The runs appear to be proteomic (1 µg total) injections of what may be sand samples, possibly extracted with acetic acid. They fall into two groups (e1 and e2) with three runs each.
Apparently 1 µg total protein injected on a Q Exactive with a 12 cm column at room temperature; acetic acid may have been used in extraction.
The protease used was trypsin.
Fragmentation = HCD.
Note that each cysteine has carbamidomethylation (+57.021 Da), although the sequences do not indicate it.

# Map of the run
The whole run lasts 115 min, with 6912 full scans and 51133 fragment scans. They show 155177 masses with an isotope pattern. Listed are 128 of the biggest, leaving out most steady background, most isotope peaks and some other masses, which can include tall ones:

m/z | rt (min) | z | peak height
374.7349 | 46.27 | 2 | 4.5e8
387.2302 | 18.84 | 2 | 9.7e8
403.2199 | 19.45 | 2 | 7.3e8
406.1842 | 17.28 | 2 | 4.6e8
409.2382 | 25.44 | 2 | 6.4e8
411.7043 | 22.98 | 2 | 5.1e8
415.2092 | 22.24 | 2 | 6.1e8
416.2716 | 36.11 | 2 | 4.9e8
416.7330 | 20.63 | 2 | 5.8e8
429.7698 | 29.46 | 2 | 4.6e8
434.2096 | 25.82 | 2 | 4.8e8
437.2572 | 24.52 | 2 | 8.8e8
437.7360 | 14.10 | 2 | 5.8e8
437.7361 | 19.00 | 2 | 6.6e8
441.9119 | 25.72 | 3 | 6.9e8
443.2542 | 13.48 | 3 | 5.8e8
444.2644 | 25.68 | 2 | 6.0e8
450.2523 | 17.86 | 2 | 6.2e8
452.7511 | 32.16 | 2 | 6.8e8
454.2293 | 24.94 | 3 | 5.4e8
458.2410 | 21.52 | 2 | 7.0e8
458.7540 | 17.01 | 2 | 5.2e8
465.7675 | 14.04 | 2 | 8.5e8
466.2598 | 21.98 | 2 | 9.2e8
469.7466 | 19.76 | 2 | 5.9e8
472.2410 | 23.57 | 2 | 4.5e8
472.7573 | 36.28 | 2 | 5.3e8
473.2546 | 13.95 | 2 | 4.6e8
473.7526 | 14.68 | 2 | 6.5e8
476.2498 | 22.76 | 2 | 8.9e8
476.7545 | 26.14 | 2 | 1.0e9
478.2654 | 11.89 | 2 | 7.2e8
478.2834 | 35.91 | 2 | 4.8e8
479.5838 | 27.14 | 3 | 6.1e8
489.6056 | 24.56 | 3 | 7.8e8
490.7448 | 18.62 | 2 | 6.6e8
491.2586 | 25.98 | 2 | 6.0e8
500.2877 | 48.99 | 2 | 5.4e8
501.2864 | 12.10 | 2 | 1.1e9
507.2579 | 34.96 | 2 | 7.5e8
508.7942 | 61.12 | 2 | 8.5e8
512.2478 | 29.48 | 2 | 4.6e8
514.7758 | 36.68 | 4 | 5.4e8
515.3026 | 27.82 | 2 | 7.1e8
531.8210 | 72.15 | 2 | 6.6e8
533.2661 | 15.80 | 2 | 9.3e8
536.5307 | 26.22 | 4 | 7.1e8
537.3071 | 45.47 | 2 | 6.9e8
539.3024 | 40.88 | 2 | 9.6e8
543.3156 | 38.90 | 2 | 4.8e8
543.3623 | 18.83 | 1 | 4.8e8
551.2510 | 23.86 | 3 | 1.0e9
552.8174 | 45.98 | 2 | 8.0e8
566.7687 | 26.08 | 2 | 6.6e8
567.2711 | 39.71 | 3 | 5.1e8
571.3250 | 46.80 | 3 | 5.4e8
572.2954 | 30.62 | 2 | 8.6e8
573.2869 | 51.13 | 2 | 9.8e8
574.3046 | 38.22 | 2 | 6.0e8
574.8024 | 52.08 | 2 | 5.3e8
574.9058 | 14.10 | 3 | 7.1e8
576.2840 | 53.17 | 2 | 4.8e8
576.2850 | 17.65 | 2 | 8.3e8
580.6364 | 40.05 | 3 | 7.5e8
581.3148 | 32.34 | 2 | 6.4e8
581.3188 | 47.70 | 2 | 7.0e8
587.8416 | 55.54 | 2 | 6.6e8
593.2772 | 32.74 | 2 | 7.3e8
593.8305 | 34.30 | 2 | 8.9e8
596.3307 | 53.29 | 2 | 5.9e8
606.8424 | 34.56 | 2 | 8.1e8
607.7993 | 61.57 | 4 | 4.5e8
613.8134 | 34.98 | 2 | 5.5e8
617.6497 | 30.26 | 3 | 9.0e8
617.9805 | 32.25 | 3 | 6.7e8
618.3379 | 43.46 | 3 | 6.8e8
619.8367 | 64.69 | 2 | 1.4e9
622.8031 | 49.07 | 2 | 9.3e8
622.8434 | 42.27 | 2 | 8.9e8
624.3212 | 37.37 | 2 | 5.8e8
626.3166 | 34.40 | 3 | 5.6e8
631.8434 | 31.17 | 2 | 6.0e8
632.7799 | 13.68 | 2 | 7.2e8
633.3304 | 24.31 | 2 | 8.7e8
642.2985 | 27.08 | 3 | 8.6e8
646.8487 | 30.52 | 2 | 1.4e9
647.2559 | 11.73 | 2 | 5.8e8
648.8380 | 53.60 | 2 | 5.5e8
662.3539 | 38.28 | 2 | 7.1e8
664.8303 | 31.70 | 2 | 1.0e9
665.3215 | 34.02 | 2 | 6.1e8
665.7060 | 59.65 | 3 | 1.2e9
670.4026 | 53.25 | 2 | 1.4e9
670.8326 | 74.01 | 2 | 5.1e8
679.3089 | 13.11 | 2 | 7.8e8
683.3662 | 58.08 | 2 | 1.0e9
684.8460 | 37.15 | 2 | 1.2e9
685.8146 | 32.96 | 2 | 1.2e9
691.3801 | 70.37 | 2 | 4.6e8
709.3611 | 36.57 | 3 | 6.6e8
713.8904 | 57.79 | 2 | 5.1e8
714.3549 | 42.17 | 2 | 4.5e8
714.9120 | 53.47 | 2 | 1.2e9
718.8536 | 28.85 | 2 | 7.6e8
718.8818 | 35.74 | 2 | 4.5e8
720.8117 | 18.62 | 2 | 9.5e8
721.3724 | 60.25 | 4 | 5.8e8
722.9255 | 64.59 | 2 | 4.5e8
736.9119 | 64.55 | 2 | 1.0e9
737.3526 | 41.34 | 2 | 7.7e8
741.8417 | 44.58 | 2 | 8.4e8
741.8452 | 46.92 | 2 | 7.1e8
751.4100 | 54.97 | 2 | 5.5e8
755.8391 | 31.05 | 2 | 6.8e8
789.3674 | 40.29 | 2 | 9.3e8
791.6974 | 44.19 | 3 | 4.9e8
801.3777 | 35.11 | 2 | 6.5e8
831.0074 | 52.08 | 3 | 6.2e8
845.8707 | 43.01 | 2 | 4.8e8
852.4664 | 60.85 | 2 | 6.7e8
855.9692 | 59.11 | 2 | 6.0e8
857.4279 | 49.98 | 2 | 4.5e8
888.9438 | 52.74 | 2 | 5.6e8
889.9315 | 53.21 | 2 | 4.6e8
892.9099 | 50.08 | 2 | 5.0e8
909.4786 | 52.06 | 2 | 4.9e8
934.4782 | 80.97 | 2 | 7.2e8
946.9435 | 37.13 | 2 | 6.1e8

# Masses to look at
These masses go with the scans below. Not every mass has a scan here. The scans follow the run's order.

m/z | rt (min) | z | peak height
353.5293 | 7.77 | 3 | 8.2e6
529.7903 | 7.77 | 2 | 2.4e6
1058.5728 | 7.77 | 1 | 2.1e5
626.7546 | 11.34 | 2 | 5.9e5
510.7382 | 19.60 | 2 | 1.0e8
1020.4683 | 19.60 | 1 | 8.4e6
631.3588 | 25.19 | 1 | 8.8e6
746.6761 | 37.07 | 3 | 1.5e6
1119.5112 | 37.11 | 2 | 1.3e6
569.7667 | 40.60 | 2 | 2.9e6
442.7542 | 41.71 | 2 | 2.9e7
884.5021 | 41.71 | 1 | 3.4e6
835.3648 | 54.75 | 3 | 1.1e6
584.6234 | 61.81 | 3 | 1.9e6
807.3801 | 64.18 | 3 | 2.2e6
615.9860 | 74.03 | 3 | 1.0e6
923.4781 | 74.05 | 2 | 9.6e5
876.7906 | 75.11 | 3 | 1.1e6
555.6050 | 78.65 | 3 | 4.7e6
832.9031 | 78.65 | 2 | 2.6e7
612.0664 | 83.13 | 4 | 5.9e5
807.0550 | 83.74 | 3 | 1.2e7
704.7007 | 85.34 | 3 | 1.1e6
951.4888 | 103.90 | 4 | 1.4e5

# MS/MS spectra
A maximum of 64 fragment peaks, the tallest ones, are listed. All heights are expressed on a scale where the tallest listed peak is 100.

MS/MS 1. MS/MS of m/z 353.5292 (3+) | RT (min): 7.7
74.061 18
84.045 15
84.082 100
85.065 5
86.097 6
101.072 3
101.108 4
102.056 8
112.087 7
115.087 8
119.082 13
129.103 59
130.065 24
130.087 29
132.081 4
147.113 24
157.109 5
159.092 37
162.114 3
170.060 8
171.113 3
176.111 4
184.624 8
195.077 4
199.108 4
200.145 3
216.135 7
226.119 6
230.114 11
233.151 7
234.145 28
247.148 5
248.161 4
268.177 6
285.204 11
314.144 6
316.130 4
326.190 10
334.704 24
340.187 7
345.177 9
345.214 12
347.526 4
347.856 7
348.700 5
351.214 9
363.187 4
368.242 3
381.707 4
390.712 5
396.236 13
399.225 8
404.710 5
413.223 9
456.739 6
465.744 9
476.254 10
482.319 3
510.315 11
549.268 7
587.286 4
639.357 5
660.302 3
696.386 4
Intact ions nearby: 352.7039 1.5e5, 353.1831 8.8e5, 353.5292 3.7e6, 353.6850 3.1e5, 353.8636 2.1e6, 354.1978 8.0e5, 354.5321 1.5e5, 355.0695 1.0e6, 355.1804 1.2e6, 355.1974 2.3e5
Candidate: RKPQWESK (confidence 99%)
Fragment ions: immonium K-NH3 = 84.082 | y1-H2O = 129.103 | immonium W = 159.092 | y1-NH3 = 130.087 | y2 = 234.145 | y1 = 147.113 | y1^2 = 74.061 | immonium E-H2O = 84.045 | b4 = 510.315 | b2 = 285.204 | b6^2 = 413.223 | y3-H2O = 345.177 | immonium E = 102.056 | y4 = 549.268 | immonium R-NH3 = 112.087 | parent-NH3^3 = 347.856 | b5-NH3^2 = 340.187 | y2-H2O = 216.135 | b7^2 = 456.739 | b2-NH3 = 268.177 | b4-NH3^2 = 247.148 | b5^2 = 348.700 | b6-NH3^2 = 404.710 | parent-H2O^3 = 347.526 | y3 = 363.187 | immonium K = 101.108 | a4 = 482.319 | immonium Q = 101.072 | y5-NH3 = 660.302

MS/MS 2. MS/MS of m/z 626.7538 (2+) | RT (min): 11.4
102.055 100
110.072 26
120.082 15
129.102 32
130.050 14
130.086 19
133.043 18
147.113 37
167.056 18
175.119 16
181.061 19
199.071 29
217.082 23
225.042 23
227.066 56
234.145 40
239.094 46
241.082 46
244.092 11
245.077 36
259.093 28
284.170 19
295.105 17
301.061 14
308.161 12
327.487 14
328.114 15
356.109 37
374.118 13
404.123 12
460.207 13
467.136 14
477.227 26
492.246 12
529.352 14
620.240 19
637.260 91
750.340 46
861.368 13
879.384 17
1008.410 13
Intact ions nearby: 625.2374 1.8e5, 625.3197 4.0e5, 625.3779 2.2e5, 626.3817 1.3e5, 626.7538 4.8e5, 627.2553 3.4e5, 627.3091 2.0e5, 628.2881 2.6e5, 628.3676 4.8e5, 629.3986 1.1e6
Candidate: EDEELCNESK (confidence 99%)
Fragment ions: a1 = 102.055 | y5 = 637.260 | b2-H2O = 227.066 | internal-EE-H2O = 241.082 | y6 = 750.340 | y2 = 234.145 | y1 = 147.113 | b3-H2O = 356.109 | b2 = 245.077 | y1-H2O = 129.102 | internal-EE = 259.093 | y4 = 477.227 | a2 = 217.082 | y1-NH3 = 130.086 | y5-NH3 = 620.240 | immonium C(cam) = 133.043 | y7 = 879.384 | b3 = 374.118 | y7-H2O = 861.368 | y4-NH3 = 460.207 | internal-CNE = 404.123 | internal-NE = 244.092

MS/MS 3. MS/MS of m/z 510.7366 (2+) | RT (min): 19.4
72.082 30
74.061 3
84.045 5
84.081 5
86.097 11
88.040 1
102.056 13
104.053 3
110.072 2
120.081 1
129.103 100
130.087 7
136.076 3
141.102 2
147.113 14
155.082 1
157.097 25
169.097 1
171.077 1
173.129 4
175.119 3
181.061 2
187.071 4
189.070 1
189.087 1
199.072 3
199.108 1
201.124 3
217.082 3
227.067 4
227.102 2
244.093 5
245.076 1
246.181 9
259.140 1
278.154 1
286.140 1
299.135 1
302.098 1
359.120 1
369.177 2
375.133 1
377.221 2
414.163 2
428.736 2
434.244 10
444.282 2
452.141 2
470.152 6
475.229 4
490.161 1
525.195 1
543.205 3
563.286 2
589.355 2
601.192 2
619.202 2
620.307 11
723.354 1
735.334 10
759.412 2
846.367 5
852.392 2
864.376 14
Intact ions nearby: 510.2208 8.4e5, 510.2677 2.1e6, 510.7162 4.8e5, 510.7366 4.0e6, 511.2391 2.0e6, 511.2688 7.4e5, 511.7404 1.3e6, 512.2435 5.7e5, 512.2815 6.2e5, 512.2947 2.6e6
Candidate: GVEDGEGMVK (confidence 99%)
Fragment ions: a2 = 129.103 | immonium V = 72.082 | b2 = 157.097 | y1 = 147.113 | y8 = 864.376 | immonium E = 102.056 | y6 = 620.307 | y4 = 434.244 | y7 = 735.334 | y2 = 246.181 | y1-NH3 = 130.087 | y8-H2O = 846.367 | immonium K-NH3 = 84.081 | immonium E-H2O = 84.045 | internal-GEG = 244.093 | internal-ED-H2O = 227.067 | internal-GE = 187.071 | internal-ED-CO = 217.082 | immonium M = 104.053 | y3 = 377.221 | y5 = 563.286 | internal-DGEG = 359.120 | internal-GEGM = 375.133 | internal-EDG = 302.098 | internal-ED = 245.076 | internal-GM = 189.070 | immonium D = 88.040 | b3 = 286.140

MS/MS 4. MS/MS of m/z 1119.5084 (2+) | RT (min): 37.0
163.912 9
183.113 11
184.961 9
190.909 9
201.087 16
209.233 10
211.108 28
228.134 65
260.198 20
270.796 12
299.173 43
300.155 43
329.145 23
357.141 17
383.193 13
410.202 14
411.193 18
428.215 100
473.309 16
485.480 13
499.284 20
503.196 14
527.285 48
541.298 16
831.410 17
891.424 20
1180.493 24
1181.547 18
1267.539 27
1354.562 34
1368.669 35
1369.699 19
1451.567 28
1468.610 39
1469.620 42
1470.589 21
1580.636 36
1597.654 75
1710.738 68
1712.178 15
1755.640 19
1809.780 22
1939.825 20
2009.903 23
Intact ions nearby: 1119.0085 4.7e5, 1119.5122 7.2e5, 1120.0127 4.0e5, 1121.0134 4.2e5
Candidate: VQAEVIENSSCEECENVIK selected as M+1 (confidence 99%)
Fragment ions: b4 = 428.215 | y13 = 1597.654 | y14 = 1710.738 | b2 = 228.134 | b5 = 527.285 | internal-AEV = 300.155 | b3 = 299.173 | y12 isotope = 1469.620 | y12 = 1468.610 | y13-NH3 = 1580.636 | y11 = 1354.562 | b2-NH3 = 211.108 | y12-NH3 = 1451.567 | y10 = 1267.539 | y9 = 1180.493 | y17 = 2009.903 | internal-QAE = 329.145 | y7 = 891.424 | y2 = 260.198 | b4-NH3 = 411.193 | y4 = 473.309 | internal-AE = 201.087 | b4-H2O = 410.202 | internal-CENV = 503.196

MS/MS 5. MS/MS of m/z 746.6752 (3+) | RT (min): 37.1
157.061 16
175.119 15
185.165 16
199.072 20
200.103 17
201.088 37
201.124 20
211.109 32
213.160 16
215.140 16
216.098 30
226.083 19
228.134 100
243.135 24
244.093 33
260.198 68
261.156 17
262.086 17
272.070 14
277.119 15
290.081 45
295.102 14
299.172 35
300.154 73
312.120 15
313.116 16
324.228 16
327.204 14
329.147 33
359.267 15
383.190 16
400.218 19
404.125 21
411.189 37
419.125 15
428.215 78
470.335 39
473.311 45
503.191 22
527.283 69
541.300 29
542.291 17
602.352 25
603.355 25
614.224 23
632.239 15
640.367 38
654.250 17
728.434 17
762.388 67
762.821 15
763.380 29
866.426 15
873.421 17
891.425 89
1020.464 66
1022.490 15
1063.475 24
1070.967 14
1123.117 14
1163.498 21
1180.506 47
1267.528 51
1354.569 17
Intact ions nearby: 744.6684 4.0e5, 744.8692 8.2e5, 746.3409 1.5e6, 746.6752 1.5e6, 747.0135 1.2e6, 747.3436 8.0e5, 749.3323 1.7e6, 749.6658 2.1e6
Candidate: VQAEVIENSSCEECENVIK selected as M+1 (confidence 98%)
Fragment ions: b2 = 228.134 | y7 = 891.425 | b4 = 428.215 | internal-AEV = 300.154 | b5 = 527.283 | y2 = 260.198 | y6 = 762.388 | y8 = 1020.464 | y10 = 1267.528 | y9 = 1180.506 | internal-CE = 290.081 | y4 = 473.311 | b6 = 640.367 | b4-NH3 = 411.189 | internal-AE = 201.088 | b3 = 299.172 | internal-QAE = 329.147 | internal-EN = 244.093 | b2-NH3 = 211.109 | internal-EN-CO = 216.098 | y5 isotope = 603.355 | y5 = 602.352 | internal-IE = 243.135 | internal-CENV = 503.191 | internal-CEN = 404.125 | internal-EN-H2O = 226.083 | a4 = 400.218 | internal-CE-CO = 262.086 | internal-QA = 200.103 | y7-H2O = 873.421 | y11 = 1354.569 | internal-VI-CO = 185.165 | internal-VI = 213.160 | internal-IE-CO = 215.140 | b8-NH3 = 866.426 | y3 = 359.267 | internal-CEE = 419.125 | internal-NVI = 327.204 | internal-CE-H2O = 272.070

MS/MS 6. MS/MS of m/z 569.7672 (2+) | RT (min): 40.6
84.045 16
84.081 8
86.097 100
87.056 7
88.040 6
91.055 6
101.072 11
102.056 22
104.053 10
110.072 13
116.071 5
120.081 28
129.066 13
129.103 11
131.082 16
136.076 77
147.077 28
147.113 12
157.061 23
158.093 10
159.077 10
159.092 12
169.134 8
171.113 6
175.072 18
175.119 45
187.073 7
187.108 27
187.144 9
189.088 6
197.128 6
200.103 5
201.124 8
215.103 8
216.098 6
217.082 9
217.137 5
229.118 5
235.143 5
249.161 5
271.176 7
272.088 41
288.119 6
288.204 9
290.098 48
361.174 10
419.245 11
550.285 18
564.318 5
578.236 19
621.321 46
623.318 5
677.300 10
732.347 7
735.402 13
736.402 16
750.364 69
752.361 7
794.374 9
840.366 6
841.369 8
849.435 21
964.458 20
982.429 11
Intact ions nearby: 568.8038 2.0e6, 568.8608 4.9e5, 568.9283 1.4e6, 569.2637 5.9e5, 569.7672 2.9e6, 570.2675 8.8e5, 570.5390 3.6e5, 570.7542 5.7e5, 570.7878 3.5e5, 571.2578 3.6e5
Candidate: SSDVEAMMLR (confidence 99%)
Fragment ions: immonium L/I = 86.097 | y6 = 750.364 | b3 = 290.098 | y5 = 621.321 | y1 = 175.119 | b3-H2O = 272.088 | a2 = 147.077 | internal-DV-CO = 187.108 | b2-H2O = 157.061 | immonium E = 102.056 | y7 = 849.435 | y8 = 964.458 | b2 = 175.072 | y4 = 550.285 | immonium E-H2O = 84.045 | y3 = 419.245 | immonium M = 104.053 | y1-NH3 = 158.093 | y2 = 288.204 | internal-DV = 215.103 | internal-VE-CO = 201.124 | y2-NH3 = 271.176 | immonium D = 88.040 | internal-VE = 229.118

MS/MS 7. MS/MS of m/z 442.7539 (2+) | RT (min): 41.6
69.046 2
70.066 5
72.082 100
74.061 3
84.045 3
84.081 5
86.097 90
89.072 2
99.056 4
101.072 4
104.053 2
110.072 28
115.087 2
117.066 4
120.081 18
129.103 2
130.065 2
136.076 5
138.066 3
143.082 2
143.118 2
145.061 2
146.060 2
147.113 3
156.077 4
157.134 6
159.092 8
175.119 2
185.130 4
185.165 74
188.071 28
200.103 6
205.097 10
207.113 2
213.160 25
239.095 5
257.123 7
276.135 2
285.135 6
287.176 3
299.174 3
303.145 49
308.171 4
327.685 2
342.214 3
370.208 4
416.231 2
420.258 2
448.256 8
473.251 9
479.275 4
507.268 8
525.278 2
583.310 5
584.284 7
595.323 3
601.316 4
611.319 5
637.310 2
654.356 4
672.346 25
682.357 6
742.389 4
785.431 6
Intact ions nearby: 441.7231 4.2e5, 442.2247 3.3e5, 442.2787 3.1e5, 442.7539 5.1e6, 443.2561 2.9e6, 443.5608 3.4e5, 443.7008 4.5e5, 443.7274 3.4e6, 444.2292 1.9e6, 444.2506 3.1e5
Candidate: VLAQGIHF (confidence 99%)
Fragment ions: immonium V = 72.082 | immonium L/I = 86.097 | a2 = 185.165 | y2 = 303.145 | immonium H = 110.072 | y6 = 672.346 | b2 = 213.160 | immonium F = 120.081 | y4 = 473.251 | y5-NH3 = 584.284 | internal-AQG = 257.123 | internal-AQ = 200.103 | y7 = 785.431 | y2-H2O = 285.135 | internal-LA-CO = 157.134 | internal-GIH = 308.171 | immonium Q = 101.072 | internal-LA = 185.130 | y5 = 601.316 | internal-LAQG = 370.208 | internal-QGI = 299.174 | immonium Q-NH3 = 84.045 | y3 = 416.231

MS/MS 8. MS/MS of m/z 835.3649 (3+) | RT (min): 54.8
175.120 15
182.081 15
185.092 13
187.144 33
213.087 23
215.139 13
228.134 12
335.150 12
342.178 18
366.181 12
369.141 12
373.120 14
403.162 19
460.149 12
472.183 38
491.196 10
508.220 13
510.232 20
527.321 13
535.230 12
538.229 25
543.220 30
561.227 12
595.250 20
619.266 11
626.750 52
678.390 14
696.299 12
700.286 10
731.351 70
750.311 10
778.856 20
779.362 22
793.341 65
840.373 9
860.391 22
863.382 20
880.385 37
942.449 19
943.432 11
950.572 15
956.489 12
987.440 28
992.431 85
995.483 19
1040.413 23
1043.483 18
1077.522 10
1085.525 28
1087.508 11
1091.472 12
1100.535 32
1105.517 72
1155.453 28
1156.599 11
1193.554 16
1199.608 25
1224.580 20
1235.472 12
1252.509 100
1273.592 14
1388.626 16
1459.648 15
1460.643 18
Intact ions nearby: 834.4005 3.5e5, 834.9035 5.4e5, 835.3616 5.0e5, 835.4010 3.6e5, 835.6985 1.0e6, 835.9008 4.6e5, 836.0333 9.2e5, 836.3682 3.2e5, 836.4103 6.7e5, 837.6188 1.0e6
Candidate: GDLDHPDLELFPDCSPTSNSCK (confidence 99%)
Fragment ions: y11 = 1252.509 | b9 = 992.431 | b10 = 1105.517 | y7 = 793.341 | y11^2 = 626.750 | y8 = 880.385 | y10 = 1155.453 | b5 = 538.229 | internal-PD = 213.087 | y9 = 1040.413 | b8 = 863.382 | y5 = 595.250 | a5 = 510.232 | internal-PDC = 373.120 | internal-SP = 185.092 | y4 = 508.220 | y11-NH3 = 1235.472 | y6 = 696.299 | internal-PDCS = 460.149 | internal-LDH = 366.181 | b10-H2O = 1087.508 | a10 = 1077.522 | y12^2 = 700.286 | b7 = 750.311 | y4-NH3 = 491.196

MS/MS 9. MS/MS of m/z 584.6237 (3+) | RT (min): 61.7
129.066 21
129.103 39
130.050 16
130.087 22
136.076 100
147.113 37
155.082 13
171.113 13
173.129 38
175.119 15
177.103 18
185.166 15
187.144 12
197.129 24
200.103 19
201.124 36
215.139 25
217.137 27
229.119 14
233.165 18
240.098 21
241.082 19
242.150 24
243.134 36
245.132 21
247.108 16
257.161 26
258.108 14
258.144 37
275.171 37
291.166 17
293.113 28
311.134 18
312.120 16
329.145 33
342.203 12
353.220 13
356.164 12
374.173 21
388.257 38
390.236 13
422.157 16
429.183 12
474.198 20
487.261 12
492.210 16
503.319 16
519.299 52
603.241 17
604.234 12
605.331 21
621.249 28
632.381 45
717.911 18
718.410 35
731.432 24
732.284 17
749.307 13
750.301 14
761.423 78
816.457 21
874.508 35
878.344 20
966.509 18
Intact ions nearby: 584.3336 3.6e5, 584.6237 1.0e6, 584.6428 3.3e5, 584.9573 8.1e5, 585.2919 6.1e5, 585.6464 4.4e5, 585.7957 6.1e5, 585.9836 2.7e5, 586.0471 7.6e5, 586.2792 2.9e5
Candidate: QAEYEEQIEIMLQK (confidence 99%)
Fragment ions: immonium Y = 136.076 | y6 = 761.423 | y4 = 519.299 | y5 = 632.381 | y1-H2O = 129.103 | y3 = 388.257 | y2-NH3 = 258.144 | y2 = 275.171 | y1 = 147.113 | internal-IE = 243.134 | y7 = 874.508 | b3 = 329.145 | b5 = 621.249 | internal-EY = 293.113 | internal-IM-CO = 217.137 | y2-H2O = 257.161 | internal-IE-CO = 215.139 | internal-QI = 242.150 | y1-NH3 = 130.087 | internal-EQ-H2O = 240.098 | internal-EIM = 374.173 | internal-IM = 245.132 | b4-H2O = 474.198 | b7 = 878.344 | b2 = 200.103 | b3-H2O = 311.134 | b5-H2O = 603.241 | b6-H2O = 732.284 | b3-NH3 = 312.120 | b4 = 492.210 | internal-EYE = 422.157 | internal-EQ = 258.108 | b6 = 750.301 | b5-NH3 = 604.234 | internal-EIM-H2O = 356.164 | internal-IEIM = 487.261

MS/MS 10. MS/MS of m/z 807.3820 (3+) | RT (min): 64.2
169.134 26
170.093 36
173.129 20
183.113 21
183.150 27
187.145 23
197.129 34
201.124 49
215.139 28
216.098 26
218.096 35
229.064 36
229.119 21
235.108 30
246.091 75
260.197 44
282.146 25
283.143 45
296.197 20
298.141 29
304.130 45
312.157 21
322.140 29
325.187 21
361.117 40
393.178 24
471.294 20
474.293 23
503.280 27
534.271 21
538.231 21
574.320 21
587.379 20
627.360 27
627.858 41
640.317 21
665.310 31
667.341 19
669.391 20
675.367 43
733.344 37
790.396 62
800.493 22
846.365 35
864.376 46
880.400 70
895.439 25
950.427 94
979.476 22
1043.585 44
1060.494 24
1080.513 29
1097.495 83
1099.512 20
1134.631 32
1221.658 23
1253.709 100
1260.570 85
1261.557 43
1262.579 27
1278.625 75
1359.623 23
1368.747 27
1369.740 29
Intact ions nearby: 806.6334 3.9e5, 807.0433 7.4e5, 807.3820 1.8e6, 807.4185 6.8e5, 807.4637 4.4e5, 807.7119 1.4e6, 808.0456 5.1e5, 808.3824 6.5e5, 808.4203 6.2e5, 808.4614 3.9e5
Candidate: LSQSTTDMPVVYFCDTANEIK selected as M+1 (confidence 99%)
Fragment ions: y8 = 950.427 | y10 = 1260.570 | y9 = 1097.495 | y7 = 790.396 | b2 = 201.124 | b8 = 864.376 | y2 = 260.197 | y6 = 675.367 | b7 = 733.344 | b8-H2O = 846.365 | y4 = 503.280 | b10 = 1060.494 | y11 = 1359.623 | b2-H2O = 183.113 | b3-NH3 = 312.157 | y5 = 574.320 | internal-PVV = 296.197 | a2 = 173.129

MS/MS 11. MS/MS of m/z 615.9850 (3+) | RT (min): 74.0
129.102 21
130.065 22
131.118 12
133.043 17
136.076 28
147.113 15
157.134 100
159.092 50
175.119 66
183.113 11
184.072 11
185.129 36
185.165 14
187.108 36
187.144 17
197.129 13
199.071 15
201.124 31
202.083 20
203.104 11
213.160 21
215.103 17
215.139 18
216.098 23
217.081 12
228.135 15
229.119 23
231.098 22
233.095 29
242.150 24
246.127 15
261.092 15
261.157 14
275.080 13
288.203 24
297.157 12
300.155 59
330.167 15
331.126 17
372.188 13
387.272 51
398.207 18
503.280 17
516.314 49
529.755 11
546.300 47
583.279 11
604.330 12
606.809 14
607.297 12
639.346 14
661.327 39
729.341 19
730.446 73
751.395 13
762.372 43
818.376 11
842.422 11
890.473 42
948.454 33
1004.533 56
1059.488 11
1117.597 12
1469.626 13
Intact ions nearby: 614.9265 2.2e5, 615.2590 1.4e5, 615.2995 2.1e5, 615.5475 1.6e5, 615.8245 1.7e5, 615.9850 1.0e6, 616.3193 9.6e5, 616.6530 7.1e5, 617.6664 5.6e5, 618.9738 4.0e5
Candidate: AIDVNSEINCITEVIR (confidence 99%)
Fragment ions: a2 = 157.134 | y6 = 730.446 | y1 = 175.119 | b3 = 300.155 | y3 = 387.272 | y4 = 516.314 | y7 = 890.473 | b2 = 185.129 | y2 = 288.203 | b7 = 729.341 | internal-NSE = 331.126 | immonium C(cam) = 133.043 | internal-SEI = 330.167 | y9 = 1117.597 | b8 = 842.422

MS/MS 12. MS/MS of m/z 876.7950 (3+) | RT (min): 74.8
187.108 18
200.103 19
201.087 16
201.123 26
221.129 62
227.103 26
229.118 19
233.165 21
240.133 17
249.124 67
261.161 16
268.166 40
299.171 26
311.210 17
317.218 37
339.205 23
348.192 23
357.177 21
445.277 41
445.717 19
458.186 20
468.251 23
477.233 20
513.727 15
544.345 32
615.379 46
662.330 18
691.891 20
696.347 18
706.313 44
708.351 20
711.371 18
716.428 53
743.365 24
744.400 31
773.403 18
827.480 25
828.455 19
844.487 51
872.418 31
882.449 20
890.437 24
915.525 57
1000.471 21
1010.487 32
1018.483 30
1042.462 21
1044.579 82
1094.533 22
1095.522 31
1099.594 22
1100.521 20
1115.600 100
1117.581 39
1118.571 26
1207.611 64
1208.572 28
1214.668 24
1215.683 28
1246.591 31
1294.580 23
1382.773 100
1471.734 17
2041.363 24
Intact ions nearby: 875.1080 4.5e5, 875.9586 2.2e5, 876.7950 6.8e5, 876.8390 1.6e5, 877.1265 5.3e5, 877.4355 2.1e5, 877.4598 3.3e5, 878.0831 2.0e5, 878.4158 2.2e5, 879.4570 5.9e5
Candidate: TFVENDLAQVEPAVAEAQTAVQGIK (confidence 99%)
Fragment ions: y14 = 1382.773 | y11 = 1115.600 | y10 = 1044.579 | b2 = 249.124 | a2 = 221.129 | y9 = 915.525 | y7 = 716.428 | y8 = 844.487 | y6 = 615.379 | b6 = 706.313 | y4 = 445.277 | internal-PAV = 268.166 | y3 = 317.218 | y5 = 544.345 | b11 = 1246.591 | b8-H2O = 872.418 | b9 = 1018.483 | internal-AQV = 299.171 | internal-VE-CO = 201.123 | internal-EP = 227.103 | b8 = 890.437 | y12 = 1214.668 | b3 = 348.192 | internal-PAVA = 339.205 | internal-QVE = 357.177 | b9-H2O = 1000.471 | y14^2 = 691.891 | internal-VEND = 458.186 | b4 = 477.233 | b10-NH3 = 1100.521 | internal-AQ = 200.103 | internal-VE = 229.118 | internal-AE = 201.087

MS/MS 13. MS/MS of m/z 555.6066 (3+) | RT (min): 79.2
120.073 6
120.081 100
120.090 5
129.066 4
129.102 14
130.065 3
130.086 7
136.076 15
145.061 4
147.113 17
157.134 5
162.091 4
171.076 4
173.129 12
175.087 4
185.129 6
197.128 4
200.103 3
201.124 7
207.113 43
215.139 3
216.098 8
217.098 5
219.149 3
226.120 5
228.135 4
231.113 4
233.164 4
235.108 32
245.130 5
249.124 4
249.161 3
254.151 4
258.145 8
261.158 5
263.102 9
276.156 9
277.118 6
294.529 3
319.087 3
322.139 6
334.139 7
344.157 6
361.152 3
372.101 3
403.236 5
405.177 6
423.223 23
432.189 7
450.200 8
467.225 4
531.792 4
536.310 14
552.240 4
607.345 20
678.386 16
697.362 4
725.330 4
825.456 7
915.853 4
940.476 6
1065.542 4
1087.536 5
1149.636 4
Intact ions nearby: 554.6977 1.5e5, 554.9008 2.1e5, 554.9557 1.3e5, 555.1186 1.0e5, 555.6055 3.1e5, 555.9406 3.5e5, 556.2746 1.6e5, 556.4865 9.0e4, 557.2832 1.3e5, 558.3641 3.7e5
Candidate: SFSGAQFDFAAIFEK (confidence 99%)
Fragment ions: immonium F = 120.081 | a2 = 207.113 | b2 = 235.108 | y3 = 423.223 | y5 = 607.345 | y1 = 147.113 | y6 = 678.386 | y4 = 536.310 | y1-H2O = 129.102 | y2 = 276.156 | internal-FD = 263.102 | y2-H2O = 258.145 | b5 = 450.200 | internal-SGA = 216.098 | y7 = 825.456 | y1-NH3 = 130.086 | b5-H2O = 432.189 | internal-DFA = 334.139 | y8 = 940.476 | internal-FE = 277.118 | b3 = 322.139 | internal-SGAQ = 344.157 | internal-DFAA = 405.177 | internal-AI = 185.129 | internal-IF = 261.158 | internal-AI-CO = 157.134 | b2-H2O = 217.098 | y9 = 1087.536 | internal-FAAI = 403.236 | b7 = 725.330 | internal-FE-CO = 249.124 | internal-GA = 129.066 | internal-SG = 145.061 | internal-IF-CO = 233.164 | b4-H2O = 361.152 | internal-AQ = 200.103

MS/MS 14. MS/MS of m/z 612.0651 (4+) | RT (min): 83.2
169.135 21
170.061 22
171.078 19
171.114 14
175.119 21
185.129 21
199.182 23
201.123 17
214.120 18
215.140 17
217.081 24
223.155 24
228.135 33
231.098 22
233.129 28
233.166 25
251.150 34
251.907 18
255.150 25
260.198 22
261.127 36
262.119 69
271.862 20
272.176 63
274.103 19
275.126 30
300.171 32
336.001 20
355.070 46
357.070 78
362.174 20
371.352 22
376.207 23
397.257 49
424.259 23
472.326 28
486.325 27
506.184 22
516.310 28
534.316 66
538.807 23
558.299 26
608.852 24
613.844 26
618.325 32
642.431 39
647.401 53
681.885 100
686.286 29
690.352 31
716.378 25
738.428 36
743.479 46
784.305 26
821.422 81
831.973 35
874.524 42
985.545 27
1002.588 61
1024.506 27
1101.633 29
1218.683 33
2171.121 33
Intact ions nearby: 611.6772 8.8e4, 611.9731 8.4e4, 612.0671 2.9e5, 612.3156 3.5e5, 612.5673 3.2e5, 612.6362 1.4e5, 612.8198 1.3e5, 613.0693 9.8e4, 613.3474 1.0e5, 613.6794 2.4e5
Candidate: TDGYSPYWIFNVQNILHHLK (confidence 99%)
Fragment ions: y11^2 = 681.885 | y4 = 534.316 | y8 = 1002.588 | y5 = 647.401 | y3 = 397.257 | y7 = 874.524 | y12^2 = 738.428 | y9 = 1101.633 | y8-NH3 = 985.545 | b7 = 784.305 | b2 = 217.081 | y2 = 260.198 | b5-H2O = 506.184 | b3 = 274.103

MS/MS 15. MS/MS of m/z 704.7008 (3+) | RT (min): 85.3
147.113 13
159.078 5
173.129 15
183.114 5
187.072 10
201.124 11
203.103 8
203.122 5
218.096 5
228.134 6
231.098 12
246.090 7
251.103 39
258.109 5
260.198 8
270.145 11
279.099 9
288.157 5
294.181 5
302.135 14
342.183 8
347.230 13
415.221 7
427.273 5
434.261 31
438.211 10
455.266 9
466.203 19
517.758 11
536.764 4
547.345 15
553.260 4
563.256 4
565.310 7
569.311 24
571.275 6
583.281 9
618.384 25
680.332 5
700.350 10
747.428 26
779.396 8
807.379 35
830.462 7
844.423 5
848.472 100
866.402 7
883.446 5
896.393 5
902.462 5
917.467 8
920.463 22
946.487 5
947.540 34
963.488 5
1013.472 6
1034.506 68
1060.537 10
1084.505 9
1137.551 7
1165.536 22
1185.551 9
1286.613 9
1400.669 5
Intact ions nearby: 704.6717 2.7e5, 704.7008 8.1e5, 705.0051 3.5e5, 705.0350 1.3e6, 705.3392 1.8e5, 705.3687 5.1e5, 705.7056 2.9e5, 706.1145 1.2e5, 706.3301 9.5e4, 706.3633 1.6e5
Candidate: ADAAHPPFINMVTEAISSIK (confidence 99%)
Fragment ions: y8 = 848.472 | b10 = 1034.506 | b8 = 807.379 | y9 = 947.540 | y4 = 434.261 | y7 = 747.428 | y6 = 618.384 | internal-PPFIN = 569.311 | b9 = 920.463 | b11 = 1165.536 | b5 = 466.203 | y5 = 547.345 | internal-VT-CO = 173.129 | internal-TEA = 302.135 | y1 = 147.113 | y3 = 347.230 | internal-TE = 231.098 | internal-VT = 201.124 | internal-ISS-H2O = 270.145 | b10^2 = 517.758 | internal-PPFINM = 700.350 | a5 = 438.211 | b2 = 187.072 | b11^2 = 583.281 | internal-PPFI = 455.266 | internal-PPF = 342.183 | internal-TE-CO = 203.103 | y2 = 260.198 | y8-H2O = 830.462 | internal-NM = 246.090 | internal-TEAI = 415.221 | a11 = 1137.551 | internal-IN = 228.134 | internal-NM-CO = 218.096 | internal-ISS = 288.157 | internal-VT-H2O = 183.114 | b9-H2O = 902.462 | b3 = 258.109 | a2 = 159.078 | b6 = 563.256
Looks chimeric with: DYFSSLLTTAFADDRDFK [z=3] - b2 = 279.099 | y2 = 294.181 | y4 = 565.310 | y5 = 680.332 | y7 = 866.402 | y8 = 1013.472 | y9 = 1084.505 | y10 = 1185.551

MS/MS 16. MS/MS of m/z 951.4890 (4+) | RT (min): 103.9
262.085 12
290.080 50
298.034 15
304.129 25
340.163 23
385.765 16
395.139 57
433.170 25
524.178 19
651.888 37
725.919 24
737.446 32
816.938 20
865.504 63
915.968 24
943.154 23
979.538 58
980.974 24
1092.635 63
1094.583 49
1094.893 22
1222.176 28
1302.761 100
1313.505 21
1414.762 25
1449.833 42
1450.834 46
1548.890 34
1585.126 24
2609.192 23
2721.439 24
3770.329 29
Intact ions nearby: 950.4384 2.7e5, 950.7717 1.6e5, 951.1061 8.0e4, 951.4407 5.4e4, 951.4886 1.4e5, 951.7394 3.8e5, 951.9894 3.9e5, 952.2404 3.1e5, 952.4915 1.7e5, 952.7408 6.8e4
Candidate: SFCEPQNLDGNVAMQLAEHIVFPILNGAALHIQR (confidence 90%)
Fragment ions: y12 = 1302.761 | y8 = 865.504 | y10 = 1092.635 | y9 = 979.538 | b3 = 395.139 | internal-CE = 290.080 | y13 isotope = 1450.834 | y13 = 1449.833 | y12^2 = 651.888 | y14 = 1548.890 | y6 = 737.446 | internal-PQN = 340.163 | y26^3 = 943.154 | b4 = 524.178 | internal-CE-CO = 262.085

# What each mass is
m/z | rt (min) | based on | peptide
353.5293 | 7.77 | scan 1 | RKPQWESK
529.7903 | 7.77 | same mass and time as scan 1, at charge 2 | RKPQWESK
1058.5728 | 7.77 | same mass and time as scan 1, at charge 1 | RKPQWESK
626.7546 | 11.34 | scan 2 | EDEELCNESK
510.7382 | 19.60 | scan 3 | GVEDGEGMVK
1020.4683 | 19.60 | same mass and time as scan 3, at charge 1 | GVEDGEGMVK
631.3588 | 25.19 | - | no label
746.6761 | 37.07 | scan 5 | VQAEVIENSSCEECENVIK selected as M+1
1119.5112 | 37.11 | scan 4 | VQAEVIENSSCEECENVIK selected as M+1
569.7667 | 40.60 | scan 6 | SSDVEAMMLR
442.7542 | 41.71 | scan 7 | VLAQGIHF
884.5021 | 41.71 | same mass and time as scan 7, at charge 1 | VLAQGIHF
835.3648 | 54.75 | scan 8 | GDLDHPDLELFPDCSPTSNSCK
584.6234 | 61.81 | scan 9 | QAEYEEQIEIMLQK
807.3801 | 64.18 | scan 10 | LSQSTTDMPVVYFCDTANEIK selected as M+1
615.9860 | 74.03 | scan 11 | AIDVNSEINCITEVIR
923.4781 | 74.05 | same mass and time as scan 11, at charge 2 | AIDVNSEINCITEVIR
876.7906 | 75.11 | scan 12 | TFVENDLAQVEPAVAEAQTAVQGIK
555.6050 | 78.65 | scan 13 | SFSGAQFDFAAIFEK
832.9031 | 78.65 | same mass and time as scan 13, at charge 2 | SFSGAQFDFAAIFEK
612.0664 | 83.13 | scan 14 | TDGYSPYWIFNVQNILHHLK
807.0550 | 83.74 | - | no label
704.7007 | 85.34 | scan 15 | ADAAHPPFINMVTEAISSIK
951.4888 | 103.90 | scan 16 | SFCEPQNLDGNVAMQLAEHIVFPILNGAALHIQR